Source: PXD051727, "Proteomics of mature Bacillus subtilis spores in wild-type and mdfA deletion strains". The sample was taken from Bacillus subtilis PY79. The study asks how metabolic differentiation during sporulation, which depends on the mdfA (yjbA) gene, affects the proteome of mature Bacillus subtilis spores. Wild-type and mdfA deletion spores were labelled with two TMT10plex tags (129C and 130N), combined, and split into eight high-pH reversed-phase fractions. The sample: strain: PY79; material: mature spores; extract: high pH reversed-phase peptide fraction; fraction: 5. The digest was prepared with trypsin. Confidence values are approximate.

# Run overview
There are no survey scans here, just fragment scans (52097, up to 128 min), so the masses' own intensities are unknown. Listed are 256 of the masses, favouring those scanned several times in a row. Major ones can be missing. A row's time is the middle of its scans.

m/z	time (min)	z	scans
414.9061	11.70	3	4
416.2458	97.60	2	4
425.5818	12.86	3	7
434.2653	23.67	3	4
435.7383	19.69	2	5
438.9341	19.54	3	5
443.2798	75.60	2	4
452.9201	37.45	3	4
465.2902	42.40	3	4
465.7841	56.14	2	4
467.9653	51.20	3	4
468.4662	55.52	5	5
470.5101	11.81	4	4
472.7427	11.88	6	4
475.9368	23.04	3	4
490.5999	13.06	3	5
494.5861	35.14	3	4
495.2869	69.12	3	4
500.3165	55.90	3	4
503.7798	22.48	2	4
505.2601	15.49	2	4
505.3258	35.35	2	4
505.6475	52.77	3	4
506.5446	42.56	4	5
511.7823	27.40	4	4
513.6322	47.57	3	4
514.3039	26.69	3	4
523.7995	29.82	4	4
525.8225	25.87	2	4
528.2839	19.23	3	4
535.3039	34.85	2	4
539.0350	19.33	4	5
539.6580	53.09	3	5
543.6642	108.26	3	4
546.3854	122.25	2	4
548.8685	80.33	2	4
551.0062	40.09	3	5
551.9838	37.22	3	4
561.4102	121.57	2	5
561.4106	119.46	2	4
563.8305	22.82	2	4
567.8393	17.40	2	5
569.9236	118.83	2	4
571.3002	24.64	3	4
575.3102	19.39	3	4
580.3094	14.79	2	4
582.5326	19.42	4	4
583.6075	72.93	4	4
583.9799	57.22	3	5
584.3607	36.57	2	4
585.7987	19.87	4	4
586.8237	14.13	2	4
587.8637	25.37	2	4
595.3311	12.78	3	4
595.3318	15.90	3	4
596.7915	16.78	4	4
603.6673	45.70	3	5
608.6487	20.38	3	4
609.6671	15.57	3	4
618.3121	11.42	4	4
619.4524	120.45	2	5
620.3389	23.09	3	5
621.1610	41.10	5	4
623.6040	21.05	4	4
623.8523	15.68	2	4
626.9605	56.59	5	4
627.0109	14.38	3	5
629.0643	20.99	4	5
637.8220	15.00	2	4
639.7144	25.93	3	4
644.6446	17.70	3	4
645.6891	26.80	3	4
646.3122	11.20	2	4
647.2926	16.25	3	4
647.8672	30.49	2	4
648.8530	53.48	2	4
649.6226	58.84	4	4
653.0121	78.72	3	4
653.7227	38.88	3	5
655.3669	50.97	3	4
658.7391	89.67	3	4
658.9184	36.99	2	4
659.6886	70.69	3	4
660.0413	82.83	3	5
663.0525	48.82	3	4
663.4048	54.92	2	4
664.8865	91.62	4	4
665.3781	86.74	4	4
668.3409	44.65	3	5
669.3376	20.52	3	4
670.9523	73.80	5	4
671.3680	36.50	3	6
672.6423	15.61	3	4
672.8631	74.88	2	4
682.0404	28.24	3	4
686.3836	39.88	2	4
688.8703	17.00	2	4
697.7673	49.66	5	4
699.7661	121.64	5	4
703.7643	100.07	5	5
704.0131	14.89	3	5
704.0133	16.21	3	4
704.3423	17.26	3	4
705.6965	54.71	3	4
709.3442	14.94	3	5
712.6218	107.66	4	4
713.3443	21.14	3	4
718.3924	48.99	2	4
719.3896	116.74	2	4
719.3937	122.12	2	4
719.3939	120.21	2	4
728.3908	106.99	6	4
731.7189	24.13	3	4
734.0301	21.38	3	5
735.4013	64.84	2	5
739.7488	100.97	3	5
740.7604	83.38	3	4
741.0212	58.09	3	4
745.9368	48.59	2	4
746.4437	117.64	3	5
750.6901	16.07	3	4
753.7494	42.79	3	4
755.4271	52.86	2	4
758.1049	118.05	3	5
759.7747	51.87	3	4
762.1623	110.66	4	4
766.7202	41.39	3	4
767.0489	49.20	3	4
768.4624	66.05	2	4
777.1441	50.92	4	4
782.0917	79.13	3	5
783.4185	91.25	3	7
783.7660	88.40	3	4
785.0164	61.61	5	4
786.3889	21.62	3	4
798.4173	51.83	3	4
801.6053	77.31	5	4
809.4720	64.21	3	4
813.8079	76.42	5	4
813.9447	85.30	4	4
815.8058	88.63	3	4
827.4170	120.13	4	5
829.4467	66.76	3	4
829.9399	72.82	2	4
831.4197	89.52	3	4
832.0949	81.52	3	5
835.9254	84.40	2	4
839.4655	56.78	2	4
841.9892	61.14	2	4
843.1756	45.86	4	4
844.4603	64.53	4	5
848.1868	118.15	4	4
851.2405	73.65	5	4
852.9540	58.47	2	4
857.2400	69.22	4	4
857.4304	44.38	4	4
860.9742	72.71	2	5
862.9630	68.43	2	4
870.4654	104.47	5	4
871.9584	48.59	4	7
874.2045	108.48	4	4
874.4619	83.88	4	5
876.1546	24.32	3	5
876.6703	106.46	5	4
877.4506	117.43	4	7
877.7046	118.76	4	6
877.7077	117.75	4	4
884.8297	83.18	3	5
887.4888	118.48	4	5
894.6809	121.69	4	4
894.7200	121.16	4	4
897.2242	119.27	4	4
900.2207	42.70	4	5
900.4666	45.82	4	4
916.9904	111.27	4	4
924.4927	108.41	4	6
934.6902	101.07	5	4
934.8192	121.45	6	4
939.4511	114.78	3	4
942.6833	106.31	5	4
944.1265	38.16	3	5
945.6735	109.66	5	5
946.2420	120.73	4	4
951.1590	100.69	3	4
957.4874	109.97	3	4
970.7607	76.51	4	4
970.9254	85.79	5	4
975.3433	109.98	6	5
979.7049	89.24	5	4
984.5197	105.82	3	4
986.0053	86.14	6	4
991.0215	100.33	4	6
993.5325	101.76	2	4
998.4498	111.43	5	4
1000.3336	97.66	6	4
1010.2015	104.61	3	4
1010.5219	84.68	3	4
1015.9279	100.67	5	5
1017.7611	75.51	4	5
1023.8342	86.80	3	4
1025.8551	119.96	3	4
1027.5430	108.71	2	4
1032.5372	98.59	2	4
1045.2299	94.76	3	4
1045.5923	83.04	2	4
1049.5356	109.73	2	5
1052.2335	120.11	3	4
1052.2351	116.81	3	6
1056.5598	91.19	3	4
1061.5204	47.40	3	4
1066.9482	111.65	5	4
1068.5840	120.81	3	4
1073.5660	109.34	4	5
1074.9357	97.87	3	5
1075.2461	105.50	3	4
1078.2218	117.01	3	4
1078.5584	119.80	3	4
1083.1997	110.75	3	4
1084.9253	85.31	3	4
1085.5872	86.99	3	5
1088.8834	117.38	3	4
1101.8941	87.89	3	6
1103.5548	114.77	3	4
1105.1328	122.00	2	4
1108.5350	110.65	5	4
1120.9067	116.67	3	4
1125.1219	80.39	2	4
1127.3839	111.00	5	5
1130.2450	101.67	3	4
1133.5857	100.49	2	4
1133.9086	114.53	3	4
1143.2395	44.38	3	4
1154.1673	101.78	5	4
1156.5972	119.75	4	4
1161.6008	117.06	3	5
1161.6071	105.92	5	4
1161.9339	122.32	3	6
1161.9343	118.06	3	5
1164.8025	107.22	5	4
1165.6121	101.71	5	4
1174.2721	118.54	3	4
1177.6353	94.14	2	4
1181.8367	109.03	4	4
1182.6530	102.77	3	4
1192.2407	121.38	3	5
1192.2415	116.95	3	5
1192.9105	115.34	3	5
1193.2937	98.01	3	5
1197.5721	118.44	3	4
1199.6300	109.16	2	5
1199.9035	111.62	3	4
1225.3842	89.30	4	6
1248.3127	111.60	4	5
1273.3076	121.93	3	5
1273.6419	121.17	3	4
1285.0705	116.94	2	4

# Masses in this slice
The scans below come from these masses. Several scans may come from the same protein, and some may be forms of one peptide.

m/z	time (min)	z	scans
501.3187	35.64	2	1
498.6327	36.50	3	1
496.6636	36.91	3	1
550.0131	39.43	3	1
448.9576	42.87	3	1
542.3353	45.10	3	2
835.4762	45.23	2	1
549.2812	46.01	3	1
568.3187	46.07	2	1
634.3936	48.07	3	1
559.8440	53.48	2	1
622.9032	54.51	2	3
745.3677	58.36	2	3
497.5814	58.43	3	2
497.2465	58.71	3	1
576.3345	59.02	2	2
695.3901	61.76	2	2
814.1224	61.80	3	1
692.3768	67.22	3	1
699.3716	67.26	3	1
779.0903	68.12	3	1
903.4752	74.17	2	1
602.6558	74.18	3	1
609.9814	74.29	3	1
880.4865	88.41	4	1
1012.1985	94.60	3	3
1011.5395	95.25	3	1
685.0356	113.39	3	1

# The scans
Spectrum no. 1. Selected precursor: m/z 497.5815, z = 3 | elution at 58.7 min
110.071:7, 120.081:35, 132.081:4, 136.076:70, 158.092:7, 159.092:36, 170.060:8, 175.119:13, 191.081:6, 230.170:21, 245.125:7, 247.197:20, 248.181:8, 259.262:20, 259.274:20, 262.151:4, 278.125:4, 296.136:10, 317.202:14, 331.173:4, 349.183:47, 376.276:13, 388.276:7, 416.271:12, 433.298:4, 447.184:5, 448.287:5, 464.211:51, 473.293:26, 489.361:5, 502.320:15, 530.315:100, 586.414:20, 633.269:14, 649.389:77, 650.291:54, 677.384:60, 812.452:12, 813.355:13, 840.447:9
Assignments: 175.119 [y(1) +R]; 262.151 [y(2) +S]; 349.183 [y(3) +S]; 464.211 [y(4) +D]; 650.291 [y(5) +W]; 813.355 [y(6) +Y]; 317.202 [b(1) +(+229.16)-S]; 416.271 [b(2) +V]; 473.293 [b(3) +G]; 530.315 [b(4) +G]; 677.384 [b(5) +F]; 840.447 [b(6) +Y]; 158.092 [y(1)-NH3]; 245.125 [y(2)-NH3]; 331.173 [y(3)-H2O]; 447.184 [y(4)-NH3]; 633.269 [y(5)-NH3]; 388.276 [a(2)]; 502.320 [a(4)]; 649.389 [a(5)]; 812.452 [a(6)]; 120.081 [immonium F]; 136.076 [immonium Y]; 159.092 [immonium W]; 230.170 [cleaved tag]
Best match: (+229.16)-SVGGFYWDSSR picked at isotope +1, very high
Protein: Transporter (B4122_2914, A0AAP1H8M8)

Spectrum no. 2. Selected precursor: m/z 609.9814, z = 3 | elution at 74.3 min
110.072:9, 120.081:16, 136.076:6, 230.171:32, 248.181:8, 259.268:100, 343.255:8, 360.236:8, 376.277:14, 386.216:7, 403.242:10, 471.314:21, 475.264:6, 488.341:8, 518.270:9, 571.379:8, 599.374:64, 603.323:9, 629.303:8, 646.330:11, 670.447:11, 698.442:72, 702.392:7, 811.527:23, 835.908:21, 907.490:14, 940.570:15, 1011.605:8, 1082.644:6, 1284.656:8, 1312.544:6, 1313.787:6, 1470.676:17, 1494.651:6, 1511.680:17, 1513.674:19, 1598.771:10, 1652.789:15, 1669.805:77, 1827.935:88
Assignments: 376.277 [y(1) +K(+229.16)]; 1284.656 [y(9)]; 1827.935 [prec]; 120.081 [immonium F]; 230.171 [cleaved tag]
Best match: (+229.16)-GQETFEASFFGK(+229.16) with a sodium ion in place of a proton (+21.982 Da); the site is not settled, very low
Protein: DNA topoisomerase 1 (topA, P39814), if the peptide is right

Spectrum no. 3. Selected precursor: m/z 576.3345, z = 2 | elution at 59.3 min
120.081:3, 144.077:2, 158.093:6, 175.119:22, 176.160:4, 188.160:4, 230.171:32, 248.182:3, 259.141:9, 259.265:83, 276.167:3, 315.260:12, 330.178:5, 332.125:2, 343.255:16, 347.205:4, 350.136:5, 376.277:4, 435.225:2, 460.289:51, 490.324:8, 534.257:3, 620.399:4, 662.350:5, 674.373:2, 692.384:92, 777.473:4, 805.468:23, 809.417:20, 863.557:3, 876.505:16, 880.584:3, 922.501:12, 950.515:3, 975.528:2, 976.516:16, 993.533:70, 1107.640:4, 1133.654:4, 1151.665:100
Assignments: 175.119 [y(1) +R]; 276.167 [y(2) +T]; 347.205 [y(3) +A]; 460.289 [y(4) +I]; 662.350 [y(6) +SD]; 809.417 [y(7) +F]; 343.255 [b(1) +(+229.16)-L]; 490.324 [b(2) +F]; 692.384 [b(4) +SD]; 805.468 [b(5) +I]; 876.505 [b(6) +A]; 158.093 [y(1)-NH3]; 259.141 [y(2)-NH3]; 330.178 [y(3)-NH3]; 674.373 [b(4)-H2O]; 315.260 [a(1)]; 777.473 [a(5)]; 1151.665 [prec]; 332.125 [int. FSD-H2O]; 350.136 [int. FSD]; 120.081 [immonium F]; 230.171 [cleaved tag]
Best match: (+229.16)-LFSDIATR, very high
Protein: Large ribosomal subunit protein bL17 (rplQ, P20277)

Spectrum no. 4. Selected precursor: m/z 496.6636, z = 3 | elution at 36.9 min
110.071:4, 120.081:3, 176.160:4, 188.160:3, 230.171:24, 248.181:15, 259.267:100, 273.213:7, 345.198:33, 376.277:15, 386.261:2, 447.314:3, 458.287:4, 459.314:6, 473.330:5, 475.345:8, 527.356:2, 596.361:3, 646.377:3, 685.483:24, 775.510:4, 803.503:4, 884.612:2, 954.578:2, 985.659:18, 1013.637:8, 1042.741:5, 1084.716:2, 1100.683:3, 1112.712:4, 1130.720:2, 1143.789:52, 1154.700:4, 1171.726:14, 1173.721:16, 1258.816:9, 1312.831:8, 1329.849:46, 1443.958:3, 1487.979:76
Assignments: 376.277 [y(1) +K(+229.16)]; 475.345 [y(2) +V]; 685.483 [y(4) +PI]; 1042.741 [y(5) +K(+229.16)]; 1143.789 [y(6) +T]; 345.198 [b(1) +(+229.16)-N(+0.98)]; 803.503 [b(3) +TK(+229.16)]; 1013.637 [b(5) +PI]; 1112.712 [b(6) +V]; 775.510 [a(3)]; 1084.716 [a(6)]; 1487.979 [prec]; 230.171 [cleaved tag]
Best match: (+229.16)-N(+0.98)TK(+229.16)PIVK(+229.16), very high
Protein: DNA topoisomerase 1 (topA, P39814)

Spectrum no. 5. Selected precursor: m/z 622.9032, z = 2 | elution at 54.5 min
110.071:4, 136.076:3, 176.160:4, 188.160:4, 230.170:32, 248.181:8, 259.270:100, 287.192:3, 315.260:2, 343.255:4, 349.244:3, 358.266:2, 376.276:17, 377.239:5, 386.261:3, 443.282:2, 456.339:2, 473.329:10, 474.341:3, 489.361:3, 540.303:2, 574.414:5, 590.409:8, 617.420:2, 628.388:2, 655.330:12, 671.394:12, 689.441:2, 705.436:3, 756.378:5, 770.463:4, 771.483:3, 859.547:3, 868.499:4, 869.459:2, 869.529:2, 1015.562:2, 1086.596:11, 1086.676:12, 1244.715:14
Assignments: 376.276 [y(1) +K(+229.16)]; 574.414 [y(3) +VV]; 689.441 [y(4) +D]; 859.547 [y(6) +GL]; 287.192 [b(1) +(+229.16)-G]; 386.261 [b(2) +V]; 443.282 [b(3) +G]; 671.394 [b(5) +LD]; 770.463 [b(6) +V]; 869.529 [b(7) +V]; 358.266 [a(2)]; 230.170 [cleaved tag]
Best match: (+229.16)-GVGLDVVK(+229.16), very high
Protein: Chemotaxis protein CheA (cheA, P29072)

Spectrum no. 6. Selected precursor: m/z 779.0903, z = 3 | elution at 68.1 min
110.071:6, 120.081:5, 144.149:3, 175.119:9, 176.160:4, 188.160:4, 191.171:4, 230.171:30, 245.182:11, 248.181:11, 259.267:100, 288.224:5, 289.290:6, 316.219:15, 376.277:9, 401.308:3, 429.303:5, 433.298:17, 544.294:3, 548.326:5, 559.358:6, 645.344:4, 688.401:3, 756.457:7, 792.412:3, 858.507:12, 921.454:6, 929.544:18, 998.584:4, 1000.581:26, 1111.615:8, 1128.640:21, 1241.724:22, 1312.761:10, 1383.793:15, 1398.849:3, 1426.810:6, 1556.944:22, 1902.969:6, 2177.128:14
Assignments: 376.277 [y(1) +K(+229.16)]; 433.298 [y(2) +G]; 548.326 [y(3) +N(+0.98)]; 544.294 [b(3) +(+229.16)-GQE]; 645.344 [b(4) +T]; 792.412 [b(5) +F]; 921.454 [b(6) +E]; 1902.969 [b(13)]; 120.081 [immonium F]; 230.171 [cleaved tag]
Best match: (+229.16)-GQETFEASFFGK(+229.16)N(+0.98)GK(+229.16), high
Protein: DNA topoisomerase 1 (topA, P39814)

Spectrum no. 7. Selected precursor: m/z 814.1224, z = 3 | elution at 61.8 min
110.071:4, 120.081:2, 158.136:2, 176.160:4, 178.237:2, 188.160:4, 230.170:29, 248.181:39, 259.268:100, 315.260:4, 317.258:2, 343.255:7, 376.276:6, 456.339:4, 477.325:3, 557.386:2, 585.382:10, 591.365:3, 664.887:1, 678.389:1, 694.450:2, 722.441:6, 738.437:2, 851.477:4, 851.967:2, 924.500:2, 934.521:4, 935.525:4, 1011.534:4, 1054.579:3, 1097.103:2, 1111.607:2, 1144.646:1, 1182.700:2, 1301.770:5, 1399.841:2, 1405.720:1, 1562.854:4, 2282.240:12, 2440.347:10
Assignments: no assignments
Best match: none found

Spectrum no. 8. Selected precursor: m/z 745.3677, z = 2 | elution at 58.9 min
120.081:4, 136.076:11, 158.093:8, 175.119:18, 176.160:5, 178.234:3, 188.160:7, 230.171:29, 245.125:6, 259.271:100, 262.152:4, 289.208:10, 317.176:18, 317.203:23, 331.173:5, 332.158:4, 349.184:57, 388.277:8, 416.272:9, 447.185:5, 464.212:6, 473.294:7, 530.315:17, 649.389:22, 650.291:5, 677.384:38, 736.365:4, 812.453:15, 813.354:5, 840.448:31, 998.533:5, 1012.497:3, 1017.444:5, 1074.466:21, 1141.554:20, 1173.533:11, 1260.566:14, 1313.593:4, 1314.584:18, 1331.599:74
Assignments: 175.119 [y(1) +R]; 262.152 [y(2) +S]; 349.184 [y(3) +S]; 464.212 [y(4) +D]; 650.291 [y(5) +W]; 813.354 [y(6) +Y]; 1017.444 [y(8) +GF]; 1074.466 [y(9) +G]; 1173.533 [y(10) +V]; 317.203 [b(1) +(+229.16)-S]; 416.272 [b(2) +V]; 473.294 [b(3) +G]; 530.315 [b(4) +G]; 677.384 [b(5) +F]; 840.448 [b(6) +Y]; 1141.554 [b(8) +WD]; 158.093 [y(1)-NH3]; 245.125 [y(2)-NH3]; 331.173 [y(3)-H2O]; 332.158 [y(3)-NH3]; 447.185 [y(4)-NH3]; 289.208 [a(1)]; 388.277 [a(2)]; 649.389 [a(5)]; 812.453 [a(6)]; 736.365 [prec-H2O++]; 120.081 [immonium F]; 136.076 [immonium Y]; 230.171 [cleaved tag]
Best match: (+229.16)-SVGGFYWDSSR, very high
Protein: Transporter (B4122_2914, A0AAP1H8M8)

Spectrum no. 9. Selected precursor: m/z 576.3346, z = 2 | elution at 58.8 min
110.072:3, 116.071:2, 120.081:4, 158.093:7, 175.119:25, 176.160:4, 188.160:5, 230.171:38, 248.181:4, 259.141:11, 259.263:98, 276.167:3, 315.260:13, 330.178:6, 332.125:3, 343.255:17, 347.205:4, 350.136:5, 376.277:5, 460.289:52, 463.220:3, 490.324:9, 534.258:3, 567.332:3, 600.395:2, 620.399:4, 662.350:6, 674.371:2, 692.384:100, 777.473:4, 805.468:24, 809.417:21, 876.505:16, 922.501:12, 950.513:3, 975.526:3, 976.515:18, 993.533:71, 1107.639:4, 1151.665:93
Same precursor as scan 3. Shared peaks include scan 3's b(5), b(6), y(1), y(2), y(3), y(4), y(6) and y(7).
Assignments: 175.119 [y(1) +R]; 276.167 [y(2) +T]; 347.205 [y(3) +A]; 460.289 [y(4) +I]; 662.350 [y(6) +SD]; 809.417 [y(7) +F]; 343.255 [b(1) +(+229.16)-L]; 490.324 [b(2) +F]; 692.384 [b(4) +SD]; 805.468 [b(5) +I]; 876.505 [b(6) +A]; 158.093 [y(1)-NH3]; 259.141 [y(2)-NH3]; 330.178 [y(3)-NH3]; 674.371 [b(4)-H2O]; 315.260 [a(1)]; 777.473 [a(5)]; 567.332 [prec-H2O++]; 1151.665 [prec]; 332.125 [int. FSD-H2O]; 350.136 [int. FSD]; 463.220 [int. FSDI]; 120.081 [immonium F]; 230.171 [cleaved tag]
Best match: (+229.16)-LFSDIATR, very high
Protein: Large ribosomal subunit protein bL17 (rplQ, P20277)

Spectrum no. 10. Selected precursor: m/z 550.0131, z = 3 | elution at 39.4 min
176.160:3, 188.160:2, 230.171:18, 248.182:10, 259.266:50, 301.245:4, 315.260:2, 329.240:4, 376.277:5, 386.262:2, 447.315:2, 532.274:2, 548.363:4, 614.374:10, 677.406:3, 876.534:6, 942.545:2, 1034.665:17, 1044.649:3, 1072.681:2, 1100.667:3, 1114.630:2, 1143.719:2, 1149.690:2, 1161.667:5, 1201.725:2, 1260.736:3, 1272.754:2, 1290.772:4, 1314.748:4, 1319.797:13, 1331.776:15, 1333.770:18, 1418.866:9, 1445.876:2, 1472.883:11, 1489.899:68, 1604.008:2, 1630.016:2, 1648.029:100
Assignments: 376.277 [y(1) +K(+229.16)]; 447.315 [y(2) +A]; 548.363 [y(3) +T]; 677.406 [y(4) +E]; 1034.665 [y(5) +K(+229.16)]; 1149.690 [y(6) +D]; 1319.797 [y(8) +GL]; 329.240 [b(1) +(+229.16)-V]; 386.262 [b(2) +G]; 614.374 [b(4) +LD]; 1100.667 [b(6) +K(+229.16)E]; 1201.725 [b(7) +T]; 1272.754 [b(8) +A]; 301.245 [a(1)]; 1072.681 [a(6)]; 1648.029 [prec]; 230.171 [cleaved tag]
Best match: (+229.16)-VGLDK(+229.16)ETAK(+229.16), very high
Protein: Pyrroline-5-carboxylate reductase 2 (proI, P54552)

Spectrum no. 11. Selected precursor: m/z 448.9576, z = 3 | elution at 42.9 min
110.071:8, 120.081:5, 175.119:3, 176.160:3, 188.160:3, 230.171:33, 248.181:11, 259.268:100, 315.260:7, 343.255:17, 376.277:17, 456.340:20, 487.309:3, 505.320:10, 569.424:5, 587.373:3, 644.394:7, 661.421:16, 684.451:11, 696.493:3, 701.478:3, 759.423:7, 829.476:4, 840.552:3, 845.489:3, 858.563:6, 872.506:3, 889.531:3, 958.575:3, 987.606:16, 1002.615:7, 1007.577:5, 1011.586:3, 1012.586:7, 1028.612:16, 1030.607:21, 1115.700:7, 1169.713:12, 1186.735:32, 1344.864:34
Assignments: 376.277 [y(1) +K(+229.16)]; 505.320 [y(2) +E]; 661.421 [y(3) +R]; 889.531 [y(5) +ID]; 1002.615 [y(6) +I]; 343.255 [b(1) +(+229.16)-L]; 456.340 [b(2) +I]; 569.424 [b(3) +I]; 684.451 [b(4) +D]; 840.552 [b(5) +R]; 487.309 [y(2)-H2O]; 644.394 [y(3)-NH3]; 759.423 [y(4)-NH3]; 872.506 [y(5)-NH3]; 315.260 [a(1)]; 1344.864 [prec]; 230.171 [cleaved tag]
Best match: (+229.16)-LIIDREK(+229.16), very high
Protein: DNA topoisomerase 1 (topA, P39814)

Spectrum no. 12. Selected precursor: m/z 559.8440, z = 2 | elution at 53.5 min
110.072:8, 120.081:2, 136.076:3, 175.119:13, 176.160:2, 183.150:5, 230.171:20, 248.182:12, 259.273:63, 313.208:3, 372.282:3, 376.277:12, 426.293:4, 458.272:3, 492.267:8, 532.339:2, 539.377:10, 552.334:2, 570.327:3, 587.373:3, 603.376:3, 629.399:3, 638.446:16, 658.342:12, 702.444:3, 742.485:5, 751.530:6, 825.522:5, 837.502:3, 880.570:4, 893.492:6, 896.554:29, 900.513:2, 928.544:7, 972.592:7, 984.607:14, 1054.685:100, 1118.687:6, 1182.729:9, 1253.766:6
Assignments: 175.119 [y(1) +R]; 629.399 [y(5)]; 742.485 [y(6) +L]; 603.376 [b(3) +(+229.16)-M(+15.99)LL]; 702.444 [b(4) +V]; 426.293 [b(2)-CH4SO]; 539.377 [b(3)-CH4SO]; 638.446 [b(4)-CH4SO]; 751.530 [b(5)-CH4SO]; 880.570 [b(6)-CH4SO]; 1118.687 [prec]; 230.171 [cleaved tag]
Best match: (+229.16)-M(+15.99)LLVIER, high
Protein: Phosphoribosylformylglycinamidine synthase subunit PurL (purL, P12042)

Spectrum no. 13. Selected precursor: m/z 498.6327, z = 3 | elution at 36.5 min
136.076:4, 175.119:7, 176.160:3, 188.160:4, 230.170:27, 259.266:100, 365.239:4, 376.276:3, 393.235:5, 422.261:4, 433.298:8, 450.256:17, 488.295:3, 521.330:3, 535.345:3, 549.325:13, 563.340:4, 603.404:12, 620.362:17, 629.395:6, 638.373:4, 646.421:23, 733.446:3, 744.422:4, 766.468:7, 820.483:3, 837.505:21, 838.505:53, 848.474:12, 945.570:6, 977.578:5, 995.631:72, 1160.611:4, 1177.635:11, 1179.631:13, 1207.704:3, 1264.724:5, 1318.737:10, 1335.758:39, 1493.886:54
Assignments: 175.119 [y(1) +R]; 646.421 [y(3) +NK(+229.16)]; 945.570 [y(6) +ALD]; 1207.704 [y(8) +YV]; 450.256 [b(2) +(+229.16)-GY]; 549.325 [b(3) +V]; 620.362 [b(4) +A]; 733.446 [b(5) +L]; 848.474 [b(6) +D]; 629.395 [y(3)-NH3]; 744.422 [y(4)-NH3]; 422.261 [a(2)]; 521.330 [a(3)]; 820.483 [a(6)]; 1493.886 [prec]; 136.076 [immonium Y]; 230.170 [cleaved tag]
Best match: (+229.16)-GYVALDNK(+229.16)R, very high
Protein: DNA topoisomerase 1 (topA, P39814)

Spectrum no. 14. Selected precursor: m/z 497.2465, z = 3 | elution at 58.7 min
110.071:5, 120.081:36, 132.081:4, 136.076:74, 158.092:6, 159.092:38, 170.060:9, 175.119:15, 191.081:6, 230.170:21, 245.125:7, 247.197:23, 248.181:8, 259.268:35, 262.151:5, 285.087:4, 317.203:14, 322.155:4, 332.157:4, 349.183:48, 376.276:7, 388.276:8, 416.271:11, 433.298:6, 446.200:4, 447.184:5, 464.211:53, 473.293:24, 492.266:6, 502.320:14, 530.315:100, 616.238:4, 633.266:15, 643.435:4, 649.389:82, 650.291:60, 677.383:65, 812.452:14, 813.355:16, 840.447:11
Same neutral mass as scan 8, in a different charge state and at about the same time. Recurring here: scan 8's b(5), b(6), y(1), y(2), y(3), y(4), y(5) and y(6).
Assignments: 175.119 [y(1) +R]; 262.151 [y(2) +S]; 349.183 [y(3) +S]; 464.211 [y(4) +D]; 650.291 [y(5) +W]; 813.355 [y(6) +Y]; 317.203 [b(1) +(+229.16)-S]; 416.271 [b(2) +V]; 473.293 [b(3) +G]; 530.315 [b(4) +G]; 677.383 [b(5) +F]; 840.447 [b(6) +Y]; 158.092 [y(1)-NH3]; 245.125 [y(2)-NH3]; 332.157 [y(3)-NH3]; 446.200 [y(4)-H2O]; 447.184 [y(4)-NH3]; 633.266 [y(5)-NH3]; 388.276 [a(2)]; 502.320 [a(4)]; 649.389 [a(5)]; 812.452 [a(6)]; 120.081 [immonium F]; 136.076 [immonium Y]; 159.092 [immonium W]; 230.170 [cleaved tag]
Best match: (+229.16)-SVGGFYWDSSR, very high
Protein: Transporter (B4122_2914, A0AAP1H8M8)

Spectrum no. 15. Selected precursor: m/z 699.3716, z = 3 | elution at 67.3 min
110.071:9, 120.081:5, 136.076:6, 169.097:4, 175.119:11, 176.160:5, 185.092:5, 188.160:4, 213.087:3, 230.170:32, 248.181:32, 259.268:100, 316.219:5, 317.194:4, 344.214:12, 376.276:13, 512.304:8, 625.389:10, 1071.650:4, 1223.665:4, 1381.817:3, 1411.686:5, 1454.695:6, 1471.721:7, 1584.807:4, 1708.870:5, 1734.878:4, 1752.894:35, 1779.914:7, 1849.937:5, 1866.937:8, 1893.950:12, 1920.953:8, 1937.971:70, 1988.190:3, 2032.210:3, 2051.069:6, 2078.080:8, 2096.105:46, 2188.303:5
Assignments: 175.119 [y(1) +R]; 317.194 [y(3) +AA]; 1471.721 [y(13)]; 1584.807 [y(14) +L]; 1752.894 [y(16) +PA]; 344.214 [b(1) +(+229.16)-N]; 512.304 [b(3) +PA]; 625.389 [b(4) +L]; 1779.914 [b(14)]; 1454.695 [y(13)-NH3]; 1734.878 [y(16)-H2O]; 316.219 [a(1)]; 2096.105 [prec]; 120.081 [immonium F]; 230.170 [cleaved tag]
Best match: (+229.16)-NPALPFTTSTLQQEAAR + a sodium ion in place of a proton (+21.982 Da) (site open), low
Protein: DNA topoisomerase 1 (topA, P39814), if the peptide is right

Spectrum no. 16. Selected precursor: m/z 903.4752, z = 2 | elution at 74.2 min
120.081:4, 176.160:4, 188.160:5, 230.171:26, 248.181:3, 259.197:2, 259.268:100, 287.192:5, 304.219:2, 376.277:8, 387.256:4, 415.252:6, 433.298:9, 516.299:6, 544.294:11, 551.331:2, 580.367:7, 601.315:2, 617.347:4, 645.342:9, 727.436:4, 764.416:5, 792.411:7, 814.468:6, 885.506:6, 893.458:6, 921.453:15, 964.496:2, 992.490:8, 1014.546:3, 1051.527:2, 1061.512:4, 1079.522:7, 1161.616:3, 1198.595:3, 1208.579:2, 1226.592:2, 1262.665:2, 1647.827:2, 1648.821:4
Compared with scan 6, this peptide measures about 529.31 Da lighter. Shared peaks include scan 6's b(3), b(4), b(5), b(6), y(1) and y(2).
Assignments: 376.277 [y(1) +K(+229.16)]; 433.298 [y(2) +G]; 580.367 [y(3) +F]; 727.436 [y(4) +F]; 814.468 [y(5) +S]; 885.506 [y(6) +A]; 1014.546 [y(7) +E]; 1161.616 [y(8) +F]; 1262.665 [y(9) +T]; 287.192 [b(1) +(+229.16)-G]; 415.252 [b(2) +Q]; 544.294 [b(3) +E]; 645.342 [b(4) +T]; 792.411 [b(5) +F]; 921.453 [b(6) +E]; 992.490 [b(7) +A]; 1079.522 [b(8) +S]; 1226.592 [b(9) +F]; 1061.512 [b(8)-H2O]; 1208.579 [b(9)-H2O]; 259.197 [a(1)]; 387.256 [a(2)]; 516.299 [a(3)]; 617.347 [a(4)]; 764.416 [a(5)]; 893.458 [a(6)]; 964.496 [a(7)]; 1051.527 [a(8)]; 1198.595 [a(9)]; 120.081 [immonium F]; 230.171 [cleaved tag]
Best match: (+229.16)-GQETFEASFFGK(+229.16), very high
Protein: DNA topoisomerase 1 (topA, P39814)

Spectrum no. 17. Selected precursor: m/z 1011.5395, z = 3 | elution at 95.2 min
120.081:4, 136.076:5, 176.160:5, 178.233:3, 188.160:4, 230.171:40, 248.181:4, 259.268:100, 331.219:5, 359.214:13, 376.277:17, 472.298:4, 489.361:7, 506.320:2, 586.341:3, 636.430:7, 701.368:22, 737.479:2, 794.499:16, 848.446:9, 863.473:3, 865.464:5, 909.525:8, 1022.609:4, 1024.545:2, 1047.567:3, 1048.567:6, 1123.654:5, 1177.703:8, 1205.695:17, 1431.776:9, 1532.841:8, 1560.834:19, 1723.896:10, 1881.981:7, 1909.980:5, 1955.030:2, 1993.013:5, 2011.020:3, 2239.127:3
Assignments: 376.277 [y(1) +K(+229.16)]; 489.361 [y(2) +L]; 636.430 [y(3) +F]; 737.479 [y(4) +T]; 794.499 [y(5) +G]; 909.525 [y(6) +D]; 1022.609 [y(7) +I]; 1123.654 [y(8) +T]; 359.214 [b(1) +(+229.16)-E]; 472.298 [b(2) +I]; 586.341 [b(3) +N]; 701.368 [b(4) +D]; 1205.695 [b(6) +FK(+229.16)]; 1560.834 [b(9) +PEE]; 1723.896 [b(10) +Y]; 1909.980 [b(11) +W]; 2011.020 [b(12) +T]; 2239.127 [b(14) +ID]; 1993.013 [b(12)-H2O]; 331.219 [a(1)]; 1177.703 [a(6)]; 1532.841 [a(9)]; 1881.981 [a(11)]; 120.081 [immonium F]; 136.076 [immonium Y]; 230.171 [cleaved tag]
Best match: (+229.16)-EINDFK(+229.16)PEEYWTIDGTFLK(+229.16), high
Protein: DNA topoisomerase 1 (topA, P39814)

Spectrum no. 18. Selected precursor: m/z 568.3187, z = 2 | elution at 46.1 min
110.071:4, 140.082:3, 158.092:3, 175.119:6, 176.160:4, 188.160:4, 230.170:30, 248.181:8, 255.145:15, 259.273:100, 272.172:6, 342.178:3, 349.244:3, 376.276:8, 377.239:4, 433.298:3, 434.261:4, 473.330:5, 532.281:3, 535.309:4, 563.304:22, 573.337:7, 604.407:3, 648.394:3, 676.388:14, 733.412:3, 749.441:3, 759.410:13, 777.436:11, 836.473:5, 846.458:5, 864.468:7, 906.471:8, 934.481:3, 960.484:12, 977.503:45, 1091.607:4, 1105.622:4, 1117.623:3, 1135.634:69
Assignments: 175.119 [y(1) +R]; 272.172 [y(2) +P]; 573.337 [y(5) +LTS]; 377.239 [b(1) +(+229.16)-F]; 434.261 [b(2) +G]; 563.304 [b(3) +E]; 676.388 [b(4) +L]; 777.436 [b(5) +T]; 864.468 [b(6) +S]; 158.092 [y(1)-NH3]; 255.145 [y(2)-NH3]; 342.178 [y(3)-NH3]; 846.458 [b(6)-H2O]; 349.244 [a(1)]; 535.309 [a(3)]; 648.394 [a(4)]; 749.441 [a(5)]; 836.473 [a(6)]; 1135.634 [prec]; 230.170 [cleaved tag]
Best match: (+229.16)-FGELTSPR, very high
Protein: Phosphoribosylformylglycinamidine synthase subunit PurL (purL, P12042)

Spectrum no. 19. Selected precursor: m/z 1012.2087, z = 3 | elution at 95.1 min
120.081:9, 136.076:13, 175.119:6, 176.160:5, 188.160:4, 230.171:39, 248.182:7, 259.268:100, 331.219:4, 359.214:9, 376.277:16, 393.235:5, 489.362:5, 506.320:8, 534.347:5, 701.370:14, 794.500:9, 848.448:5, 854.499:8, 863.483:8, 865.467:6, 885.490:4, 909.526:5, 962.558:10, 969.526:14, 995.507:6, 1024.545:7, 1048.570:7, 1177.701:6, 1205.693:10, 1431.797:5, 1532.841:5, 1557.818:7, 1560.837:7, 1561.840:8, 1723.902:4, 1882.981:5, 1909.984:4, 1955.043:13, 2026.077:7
Assignments: 376.277 [y(1) +K(+229.16)]; 489.362 [y(2) +L]; 794.500 [y(5) +GTF]; 909.526 [y(6) +D]; 359.214 [b(1) +(+229.16)-E]; 701.370 [b(4) +IND]; 1205.693 [b(6) +FK(+229.16)]; 1431.797 [b(8) +PE]; 1560.837 [b(9) +E]; 1723.902 [b(10) +Y]; 1909.984 [b(11) +W]; 331.219 [a(1)]; 1177.701 [a(6)]; 1532.841 [a(9)]; 120.081 [immonium F]; 136.076 [immonium Y]; 230.171 [cleaved tag]; 1561.840 [b(9) 13C]
Best match: (+229.16)-EINDFK(+229.16)PEEYWTIDGTFLK(+229.16) picked at isotope +2, very high
Protein: DNA topoisomerase 1 (topA, P39814)

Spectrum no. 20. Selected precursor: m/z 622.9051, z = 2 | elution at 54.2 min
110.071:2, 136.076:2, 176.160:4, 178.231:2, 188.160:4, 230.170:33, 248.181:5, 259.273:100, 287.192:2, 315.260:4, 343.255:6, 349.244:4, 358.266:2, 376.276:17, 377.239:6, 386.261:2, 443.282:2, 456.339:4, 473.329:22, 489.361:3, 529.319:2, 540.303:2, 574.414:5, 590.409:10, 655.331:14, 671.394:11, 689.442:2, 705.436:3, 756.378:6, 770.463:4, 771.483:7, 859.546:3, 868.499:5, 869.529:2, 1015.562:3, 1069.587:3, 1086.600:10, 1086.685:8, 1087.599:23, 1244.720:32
Same precursor as scan 5 and at about the same time. The peaks in common include scan 5's b(3), b(5), b(6), b(7), y(1), y(3), y(4) and y(6).
Assignments: 376.276 [y(1) +K(+229.16)]; 574.414 [y(3) +VV]; 689.442 [y(4) +D]; 859.546 [y(6) +GL]; 287.192 [b(1) +(+229.16)-G]; 386.261 [b(2) +V]; 443.282 [b(3) +G]; 671.394 [b(5) +LD]; 770.463 [b(6) +V]; 869.529 [b(7) +V]; 358.266 [a(2)]; 230.170 [cleaved tag]
Best match: (+229.16)-GVGLDVVK(+229.16), high
Protein: Chemotaxis protein CheA (cheA, P29072)

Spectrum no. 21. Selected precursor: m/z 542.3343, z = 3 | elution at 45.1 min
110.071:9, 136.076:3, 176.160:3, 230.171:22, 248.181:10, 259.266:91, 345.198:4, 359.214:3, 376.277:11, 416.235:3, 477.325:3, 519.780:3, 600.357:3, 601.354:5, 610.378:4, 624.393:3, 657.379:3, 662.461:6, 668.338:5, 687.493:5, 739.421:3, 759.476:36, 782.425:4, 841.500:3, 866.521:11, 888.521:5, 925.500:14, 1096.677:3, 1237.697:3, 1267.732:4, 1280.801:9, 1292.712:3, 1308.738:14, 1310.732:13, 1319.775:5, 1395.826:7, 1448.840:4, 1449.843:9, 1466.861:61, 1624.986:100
Assignments: 376.277 [y(1) +K(+229.16)]; 610.378 [y(3) +SF]; 739.421 [y(4) +E]; 1096.677 [y(5) +K(+229.16)]; 1280.801 [y(7) +AI]; 345.198 [b(1) +(+229.16)-D]; 416.235 [b(2) +A]; 1624.986 [prec]; 230.171 [cleaved tag]
Best match: (+229.16)-DAIK(+229.16)ESFK(+229.16), high
Protein: DNA topoisomerase 1 (topA, P39814)

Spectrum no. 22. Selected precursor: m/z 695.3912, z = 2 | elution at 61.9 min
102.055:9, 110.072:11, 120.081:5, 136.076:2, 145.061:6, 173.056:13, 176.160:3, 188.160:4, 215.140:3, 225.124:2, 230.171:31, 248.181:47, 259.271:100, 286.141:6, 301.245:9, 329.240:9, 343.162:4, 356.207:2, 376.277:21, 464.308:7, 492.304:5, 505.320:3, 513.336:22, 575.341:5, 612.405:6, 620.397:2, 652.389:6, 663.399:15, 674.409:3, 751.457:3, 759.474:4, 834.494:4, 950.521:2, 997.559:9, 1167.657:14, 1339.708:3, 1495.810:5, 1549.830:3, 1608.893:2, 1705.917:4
Assignments: 376.277 [y(1) +K(+229.16)]; 505.320 [y(2) +E]; 652.389 [y(3) +F]; 751.457 [y(4) +V]; 329.240 [b(1) +(+229.16)-V]; 492.304 [b(2) +Y]; 834.494 [y(5)-CH4SO]; 997.559 [y(6)-CH4SO]; 575.341 [b(3)-CH4SO]; 674.409 [b(4)-CH4SO]; 950.521 [b(6)-CH4SO]; 301.245 [a(1)]; 464.308 [a(2)]; 663.399 [prec-CH4SO++]; 102.055 [immonium E]; 120.081 [immonium F]; 136.076 [immonium Y]; 230.171 [cleaved tag]
Best match: (+229.16)-VYM(+15.99)VFEK(+229.16), high
Protein: Chemotaxis protein CheA (cheA, P29072)

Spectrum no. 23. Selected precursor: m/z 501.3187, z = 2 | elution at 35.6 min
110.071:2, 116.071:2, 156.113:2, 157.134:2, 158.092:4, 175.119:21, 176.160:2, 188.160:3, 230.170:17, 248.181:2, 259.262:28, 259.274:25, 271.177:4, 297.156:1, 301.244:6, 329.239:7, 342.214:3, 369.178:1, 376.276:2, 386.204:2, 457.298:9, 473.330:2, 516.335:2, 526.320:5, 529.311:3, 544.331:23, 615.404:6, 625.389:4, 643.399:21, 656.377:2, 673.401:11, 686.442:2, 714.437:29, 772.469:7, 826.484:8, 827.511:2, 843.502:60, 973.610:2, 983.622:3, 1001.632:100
Assignments: 175.119 [y(1) +R]; 673.401 [y(6)]; 329.239 [b(1) +(+229.16)-V]; 457.298 [b(2) +Q]; 544.331 [b(3) +S]; 643.399 [b(4) +V]; 714.437 [b(5) +A]; 158.092 [y(1)-NH3]; 271.177 [y(2)-NH3]; 342.214 [y(3)-NH3]; 656.377 [y(6)-NH3]; 526.320 [b(3)-H2O]; 625.389 [b(4)-H2O]; 301.244 [a(1)]; 516.335 [a(3)]; 615.404 [a(4)]; 686.442 [a(5)]; 1001.632 [prec]; 386.204 [int. QSVA]; 230.170 [cleaved tag]
Best match: (+229.16)-VQSVALR, very high
Protein: DNA topoisomerase 1 (topA, P39814)

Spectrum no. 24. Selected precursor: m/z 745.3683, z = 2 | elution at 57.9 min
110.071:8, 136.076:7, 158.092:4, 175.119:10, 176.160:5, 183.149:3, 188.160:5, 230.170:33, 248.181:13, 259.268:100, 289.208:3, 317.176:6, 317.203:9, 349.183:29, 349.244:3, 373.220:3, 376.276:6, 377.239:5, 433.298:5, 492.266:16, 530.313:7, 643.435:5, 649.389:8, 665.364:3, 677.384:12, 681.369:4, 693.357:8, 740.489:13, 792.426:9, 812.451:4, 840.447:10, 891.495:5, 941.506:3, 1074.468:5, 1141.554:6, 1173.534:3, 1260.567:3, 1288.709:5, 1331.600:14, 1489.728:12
The same precursor as scan 8. Recurring here: scan 8's b(4), b(5), b(6), b(8), y(1), y(3), y(9) and y(10).
Assignments: 175.119 [y(1) +R]; 349.183 [y(3) +SS]; 1074.468 [y(9)]; 1173.534 [y(10) +V]; 317.203 [b(1) +(+229.16)-S]; 530.313 [b(4) +VGG]; 677.384 [b(5) +F]; 840.447 [b(6) +Y]; 1141.554 [b(8) +WD]; 158.092 [y(1)-NH3]; 289.208 [a(1)]; 649.389 [a(5)]; 812.451 [a(6)]; 1489.728 [prec]; 136.076 [immonium Y]; 230.170 [cleaved tag]
Best match: (+229.16)-SVGGFYWDSSR, very high
Protein: Transporter (B4122_2914, A0AAP1H8M8)

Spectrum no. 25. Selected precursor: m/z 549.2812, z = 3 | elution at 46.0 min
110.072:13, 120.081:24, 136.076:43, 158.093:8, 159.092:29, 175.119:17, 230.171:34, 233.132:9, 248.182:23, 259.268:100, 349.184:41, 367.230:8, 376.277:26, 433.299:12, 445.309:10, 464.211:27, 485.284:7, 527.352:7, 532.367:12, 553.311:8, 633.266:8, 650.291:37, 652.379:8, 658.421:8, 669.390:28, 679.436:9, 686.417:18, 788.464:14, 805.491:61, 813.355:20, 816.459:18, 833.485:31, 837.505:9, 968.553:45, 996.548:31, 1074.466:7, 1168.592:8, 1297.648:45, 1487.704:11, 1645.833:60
Compared with scan 24, this peptide measures about 156.10 Da heavier. Shared peaks include that scan's y(1), y(3) and y(9). Shifted by that mass: that scan's b(4) to 686.417 (b(5) here), b(5) to 833.485 (b(6) here), b(6) to 996.548 (b(7) here), b(8) to 1297.648 (b(9) here).
Assignments: 175.119 [y(1) +R]; 349.184 [y(3) +SS]; 464.211 [y(4) +D]; 650.291 [y(5) +W]; 813.355 [y(6) +Y]; 1074.466 [y(9) +GGF]; 686.417 [b(5)]; 833.485 [b(6) +F]; 996.548 [b(7) +Y]; 1297.648 [b(9) +WD]; 158.093 [y(1)-NH3]; 633.266 [y(5)-NH3]; 669.390 [b(5)-NH3]; 816.459 [b(6)-NH3]; 445.309 [a(2)]; 658.421 [a(5)]; 805.491 [a(6)]; 968.553 [a(7)]; 1645.833 [prec]; 120.081 [immonium F]; 136.076 [immonium Y]; 159.092 [immonium W]; 230.171 [cleaved tag]
Best match: (+229.16)-RSVGGFYWDSSR, very high
Protein: Transporter (B4122_2914, A0AAP1H8M8)

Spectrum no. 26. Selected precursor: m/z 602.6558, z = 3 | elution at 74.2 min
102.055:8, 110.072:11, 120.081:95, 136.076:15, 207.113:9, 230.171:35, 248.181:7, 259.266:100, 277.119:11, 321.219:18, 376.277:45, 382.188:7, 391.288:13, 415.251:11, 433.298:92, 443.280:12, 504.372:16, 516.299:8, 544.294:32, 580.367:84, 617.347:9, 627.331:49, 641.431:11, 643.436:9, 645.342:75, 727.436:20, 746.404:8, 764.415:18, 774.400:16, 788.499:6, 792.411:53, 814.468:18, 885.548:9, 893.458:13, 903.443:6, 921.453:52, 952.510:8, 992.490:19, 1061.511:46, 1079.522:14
The same neutral mass as scan 16, at another charge and at about the same time. The peaks in common include that scan's b(6), b(7), b(8), y(1), y(2), y(3), y(4) and y(5).
Assignments: 376.277 [y(1) +K(+229.16)]; 433.298 [y(2) +G]; 580.367 [y(3) +F]; 727.436 [y(4) +F]; 814.468 [y(5) +S]; 415.251 [b(2) +(+229.16)-GQ]; 544.294 [b(3) +E]; 645.342 [b(4) +T]; 792.411 [b(5) +F]; 921.453 [b(6) +E]; 992.490 [b(7) +A]; 1079.522 [b(8) +S]; 627.331 [b(4)-H2O]; 774.400 [b(5)-H2O]; 903.443 [b(6)-H2O]; 1061.511 [b(8)-H2O]; 516.299 [a(3)]; 617.347 [a(4)]; 764.415 [a(5)]; 893.458 [a(6)]; 277.119 [int. FE]; 102.055 [immonium E]; 120.081 [immonium F]; 230.171 [cleaved tag]
Best match: (+229.16)-GQETFEASFFGK(+229.16), very high
Protein: DNA topoisomerase 1 (topA, P39814)

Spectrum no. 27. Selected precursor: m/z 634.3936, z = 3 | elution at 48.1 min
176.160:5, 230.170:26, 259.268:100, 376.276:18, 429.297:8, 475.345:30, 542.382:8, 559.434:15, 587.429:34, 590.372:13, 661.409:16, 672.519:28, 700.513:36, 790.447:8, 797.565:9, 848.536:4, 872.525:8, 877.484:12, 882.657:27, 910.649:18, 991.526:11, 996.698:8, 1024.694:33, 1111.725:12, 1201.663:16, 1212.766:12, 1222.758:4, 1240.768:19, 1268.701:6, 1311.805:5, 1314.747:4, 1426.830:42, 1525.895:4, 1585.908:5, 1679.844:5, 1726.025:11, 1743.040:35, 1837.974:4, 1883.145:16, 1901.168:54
Assignments: 376.276 [y(1) +K(+229.16)]; 475.345 [y(2) +V]; 590.372 [y(3) +D]; 661.409 [y(4) +A]; 790.447 [y(5) +E]; 877.484 [y(6) +S]; 991.526 [y(7) +N]; 1201.663 [y(9) +PL]; 1314.747 [y(10) +L]; 587.429 [b(1) +(+229.16)-K(+229.16)]; 700.513 [b(2) +L]; 797.565 [b(3) +P]; 910.649 [b(4) +L]; 1024.694 [b(5) +N]; 1111.725 [b(6) +S]; 1240.768 [b(7) +E]; 1311.805 [b(8) +A]; 1426.830 [b(9) +D]; 1525.895 [b(10) +V]; 1222.758 [b(7)-H2O]; 559.434 [a(1)]; 672.519 [a(2)]; 882.657 [a(4)]; 996.698 [a(5)]; 1212.766 [a(7)]; 1901.168 [prec]; 230.170 [cleaved tag]
Best match: (+229.16)-K(+229.16)LPLNSEADVK(+229.16), very high
Protein: DNA topoisomerase 1 (topA, P39814)

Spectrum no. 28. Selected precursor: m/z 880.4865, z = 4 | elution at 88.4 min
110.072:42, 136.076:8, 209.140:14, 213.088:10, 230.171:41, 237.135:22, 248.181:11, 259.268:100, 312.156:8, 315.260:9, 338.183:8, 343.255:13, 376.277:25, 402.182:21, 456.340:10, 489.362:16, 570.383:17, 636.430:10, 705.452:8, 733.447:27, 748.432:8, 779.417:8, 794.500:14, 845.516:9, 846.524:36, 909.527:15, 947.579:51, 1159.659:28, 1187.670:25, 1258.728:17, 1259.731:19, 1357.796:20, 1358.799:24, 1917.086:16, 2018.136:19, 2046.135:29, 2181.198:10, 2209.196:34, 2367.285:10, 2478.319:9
Compared with scan 17, the neutral mass is about 486.32 Da heavier. The peaks in common include scan 17's y(1), y(2), y(3), y(5) and y(6). Moved by the same mass: that scan's b(1) to 845.516 (b(3) here), b(4) to 1187.670 (b(6) here).
Assignments: 376.277 [y(1) +K(+229.16)]; 489.362 [y(2) +L]; 636.430 [y(3) +F]; 794.500 [y(5) +GT]; 909.527 [y(6) +D]; 845.516 [b(3) +(+229.16)-EK(+229.16)E]; 1187.670 [b(6) +IND]; 136.076 [immonium Y]; 230.171 [cleaved tag]
Best match: (+229.16)-EK(+229.16)EINDFK(+229.16)PEEYWTIDGTFLK(+229.16), high
Protein: DNA topoisomerase 1 (topA, P39814)

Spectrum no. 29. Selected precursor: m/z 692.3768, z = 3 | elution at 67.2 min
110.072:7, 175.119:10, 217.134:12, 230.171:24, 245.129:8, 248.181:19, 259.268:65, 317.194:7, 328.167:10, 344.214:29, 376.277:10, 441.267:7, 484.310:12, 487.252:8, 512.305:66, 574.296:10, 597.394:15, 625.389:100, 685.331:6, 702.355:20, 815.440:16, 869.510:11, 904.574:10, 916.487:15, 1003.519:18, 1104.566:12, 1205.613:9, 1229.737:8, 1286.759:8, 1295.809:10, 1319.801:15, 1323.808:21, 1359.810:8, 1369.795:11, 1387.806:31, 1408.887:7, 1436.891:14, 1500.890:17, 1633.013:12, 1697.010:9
Assignments: 175.119 [y(1) +R]; 317.194 [y(3) +AA]; 574.296 [y(5) +QE]; 702.355 [y(6) +Q]; 815.440 [y(7) +L]; 916.487 [y(8) +T]; 1003.519 [y(9) +S]; 1104.566 [y(10) +T]; 1205.613 [y(11) +T]; 344.214 [b(1) +(+229.16)-N]; 441.267 [b(2) +P]; 512.305 [b(3) +A]; 625.389 [b(4) +L]; 869.510 [b(6) +PF]; 685.331 [y(6)-NH3]; 484.310 [a(3)]; 597.394 [a(4)]; 217.134 [int. PF-CO]; 245.129 [int. PF]; 230.171 [cleaved tag]
Best match: (+229.16)-NPALPFTTSTLQQEAAR picked at isotope +1, very high
Protein: DNA topoisomerase 1 (topA, P39814)

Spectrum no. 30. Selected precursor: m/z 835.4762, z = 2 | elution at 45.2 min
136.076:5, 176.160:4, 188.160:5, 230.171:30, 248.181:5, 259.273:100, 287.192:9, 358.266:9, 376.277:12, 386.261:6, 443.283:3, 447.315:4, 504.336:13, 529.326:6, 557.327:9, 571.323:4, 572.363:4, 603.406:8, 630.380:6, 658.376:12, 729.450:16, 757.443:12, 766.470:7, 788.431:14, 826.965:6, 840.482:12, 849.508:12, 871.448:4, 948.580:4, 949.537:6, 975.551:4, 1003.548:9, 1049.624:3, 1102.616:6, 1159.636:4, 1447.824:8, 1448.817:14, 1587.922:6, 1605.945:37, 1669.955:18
Assignments: 376.277 [y(1) +K(+229.16)]; 447.315 [y(2) +A]; 504.336 [y(3) +G]; 603.406 [y(4) +V]; 766.470 [y(5) +Y]; 287.192 [b(1) +(+229.16)-G]; 386.261 [b(2) +V]; 443.283 [b(3) +G]; 557.327 [b(4) +N]; 658.376 [b(5) +T]; 757.443 [b(6) +V]; 849.508 [y(6)-CH4SO]; 948.580 [y(7)-CH4SO]; 1049.624 [y(8)-CH4SO]; 840.482 [b(7)-CH4SO]; 1003.548 [b(8)-CH4SO]; 1102.616 [b(9)-CH4SO]; 1159.636 [b(10)-CH4SO]; 358.266 [a(2)]; 630.380 [a(5)]; 729.450 [a(6)]; 826.965 [prec-NH3++]; 136.076 [immonium Y]; 230.171 [cleaved tag]
Best match: (+229.16)-GVGNTVM(+15.99)YVGAK(+229.16), high
Protein: Phosphoribosylformylglycinamidine synthase subunit PurL (purL, P12042)

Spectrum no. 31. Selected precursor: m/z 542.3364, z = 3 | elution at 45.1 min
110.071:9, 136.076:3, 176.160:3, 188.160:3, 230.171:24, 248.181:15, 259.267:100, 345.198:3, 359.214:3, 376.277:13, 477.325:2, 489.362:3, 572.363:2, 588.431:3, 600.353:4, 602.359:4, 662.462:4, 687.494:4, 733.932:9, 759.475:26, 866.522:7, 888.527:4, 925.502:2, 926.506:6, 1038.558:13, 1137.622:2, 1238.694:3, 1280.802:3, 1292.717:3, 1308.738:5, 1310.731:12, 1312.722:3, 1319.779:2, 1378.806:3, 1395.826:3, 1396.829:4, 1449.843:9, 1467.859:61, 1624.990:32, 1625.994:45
The same precursor as scan 21 and at about the same time. The peaks in common include scan 21's b(1), y(1) and y(7).
Assignments: 376.277 [y(1) +K(+229.16)]; 1280.802 [y(7)]; 345.198 [b(1) +(+229.16)-D]; 1624.990 [prec]; 230.171 [cleaved tag]; 1625.994 [prec 13C]
Best match: (+229.16)-DAIK(+229.16)ESFK(+229.16), high
Protein: DNA topoisomerase 1 (topA, P39814)

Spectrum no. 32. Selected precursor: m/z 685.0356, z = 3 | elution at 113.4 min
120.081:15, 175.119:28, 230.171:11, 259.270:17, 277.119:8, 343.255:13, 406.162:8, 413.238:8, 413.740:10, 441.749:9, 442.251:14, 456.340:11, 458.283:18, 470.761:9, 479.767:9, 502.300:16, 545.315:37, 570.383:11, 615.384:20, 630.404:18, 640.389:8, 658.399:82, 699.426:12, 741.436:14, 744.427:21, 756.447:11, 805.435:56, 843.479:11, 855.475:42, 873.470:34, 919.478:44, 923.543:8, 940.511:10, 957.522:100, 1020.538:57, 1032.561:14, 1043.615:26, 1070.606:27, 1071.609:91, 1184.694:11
Assignments: 175.119 [y(1) +R]; 502.300 [y(4) +VID]; 615.384 [y(5) +L]; 744.427 [y(6) +E]; 873.470 [y(7) +E]; 1020.538 [y(8) +F]; 343.255 [b(1) +(+229.16)-L]; 458.283 [b(2) +D]; 545.315 [b(3) +S]; 658.399 [b(4) +L]; 805.435 [b(5) +M(+15.99)]; 919.478 [b(6) +N]; 1032.561 [b(7) +L]; 640.389 [b(4)-H2O]; 741.436 [b(5)-CH4SO]; 855.475 [b(6)-CH4SO]; 630.404 [a(4)]; 277.119 [int. FE]; 406.162 [int. FEE]; 120.081 [immonium F]; 230.171 [cleaved tag]
Best match: (+229.16)-LDSLM(+15.99)NLFEELVIDR picked at isotope +1, very high
Protein: Chemotaxis protein CheA (cheA, P29072)

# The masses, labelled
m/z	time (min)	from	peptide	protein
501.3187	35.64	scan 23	(+229.16)-VQSVALR	topA
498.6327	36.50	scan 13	(+229.16)-GYVALDNK(+229.16)R	topA
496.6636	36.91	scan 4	(+229.16)-N(+0.98)TK(+229.16)PIVK(+229.16)	topA
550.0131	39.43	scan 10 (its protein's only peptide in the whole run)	(+229.16)-VGLDK(+229.16)ETAK(+229.16)	proI (rests on one peptide)
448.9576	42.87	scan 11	(+229.16)-LIIDREK(+229.16)	topA
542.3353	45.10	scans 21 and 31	(+229.16)-DAIK(+229.16)ESFK(+229.16)	topA
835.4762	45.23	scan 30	(+229.16)-GVGNTVM(+15.99)YVGAK(+229.16)	purL
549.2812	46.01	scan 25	(+229.16)-RSVGGFYWDSSR	Transporter (A0AAP1H8M8)
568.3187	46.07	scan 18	(+229.16)-FGELTSPR	purL
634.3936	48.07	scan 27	(+229.16)-K(+229.16)LPLNSEADVK(+229.16)	topA
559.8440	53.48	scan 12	(+229.16)-M(+15.99)LLVIER	purL
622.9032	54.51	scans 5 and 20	(+229.16)-GVGLDVVK(+229.16)	cheA
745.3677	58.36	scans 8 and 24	(+229.16)-SVGGFYWDSSR	Transporter (A0AAP1H8M8)
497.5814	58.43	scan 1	(+229.16)-SVGGFYWDSSR picked at isotope +1	Transporter (A0AAP1H8M8)
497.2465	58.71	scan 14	(+229.16)-SVGGFYWDSSR	Transporter (A0AAP1H8M8)
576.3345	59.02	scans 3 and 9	(+229.16)-LFSDIATR	rplQ
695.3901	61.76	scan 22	(+229.16)-VYM(+15.99)VFEK(+229.16)	cheA
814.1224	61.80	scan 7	unknown	-
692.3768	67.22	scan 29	(+229.16)-NPALPFTTSTLQQEAAR picked at isotope +1	topA
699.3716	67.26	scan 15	(+229.16)-NPALPFTTSTLQQEAAR and a sodium ion in place of a proton (+21.982 Da), position not fixed by the fragments (only a guess)	topA, if the peptide is right
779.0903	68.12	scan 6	(+229.16)-GQETFEASFFGK(+229.16)N(+0.98)GK(+229.16)	topA
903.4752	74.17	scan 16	(+229.16)-GQETFEASFFGK(+229.16)	topA
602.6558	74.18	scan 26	(+229.16)-GQETFEASFFGK(+229.16)	topA
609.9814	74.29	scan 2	(+229.16)-GQETFEASFFGK(+229.16) plus a sodium ion in place of a proton (+21.982 Da), site not determined (only a guess)	topA, if the peptide is right
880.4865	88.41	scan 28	(+229.16)-EK(+229.16)EINDFK(+229.16)PEEYWTIDGTFLK(+229.16)	topA
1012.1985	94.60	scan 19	(+229.16)-EINDFK(+229.16)PEEYWTIDGTFLK(+229.16) picked at isotope +2	topA
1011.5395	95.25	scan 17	(+229.16)-EINDFK(+229.16)PEEYWTIDGTFLK(+229.16)	topA
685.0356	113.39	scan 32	(+229.16)-LDSLM(+15.99)NLFEELVIDR picked at isotope +1	cheA

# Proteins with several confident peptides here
- Scans 1, 8, 14, 24 and 25: 2 peptides of Transporter (B4122_2914, A0AAP1H8M8). These scans cover residues 165-176 of its 196 residues.
- Scans 4, 6, 11, 13, 16, 17, 19, 21, 23, 26, 27, 28, 29 and 31: 11 peptides of DNA topoisomerase 1 (topA, P39814). These scans cover residues 116-123, 167-225, 249-265, 491-499 and 607-613 of its 691 residues. Scans 2 and 15 may belong here too.
- Scans 5, 20, 22 and 32: 3 peptides of Chemotaxis protein CheA (cheA, P29072). These scans cover residues 183-189, 302-316 and 503-510 of its 672 residues.
- Scans 12, 18 and 30: 3 peptides of Phosphoribosylformylglycinamidine synthase subunit PurL (purL, P12042). These scans cover residues 139-146, 206-217 and 322-328 of its 742 residues.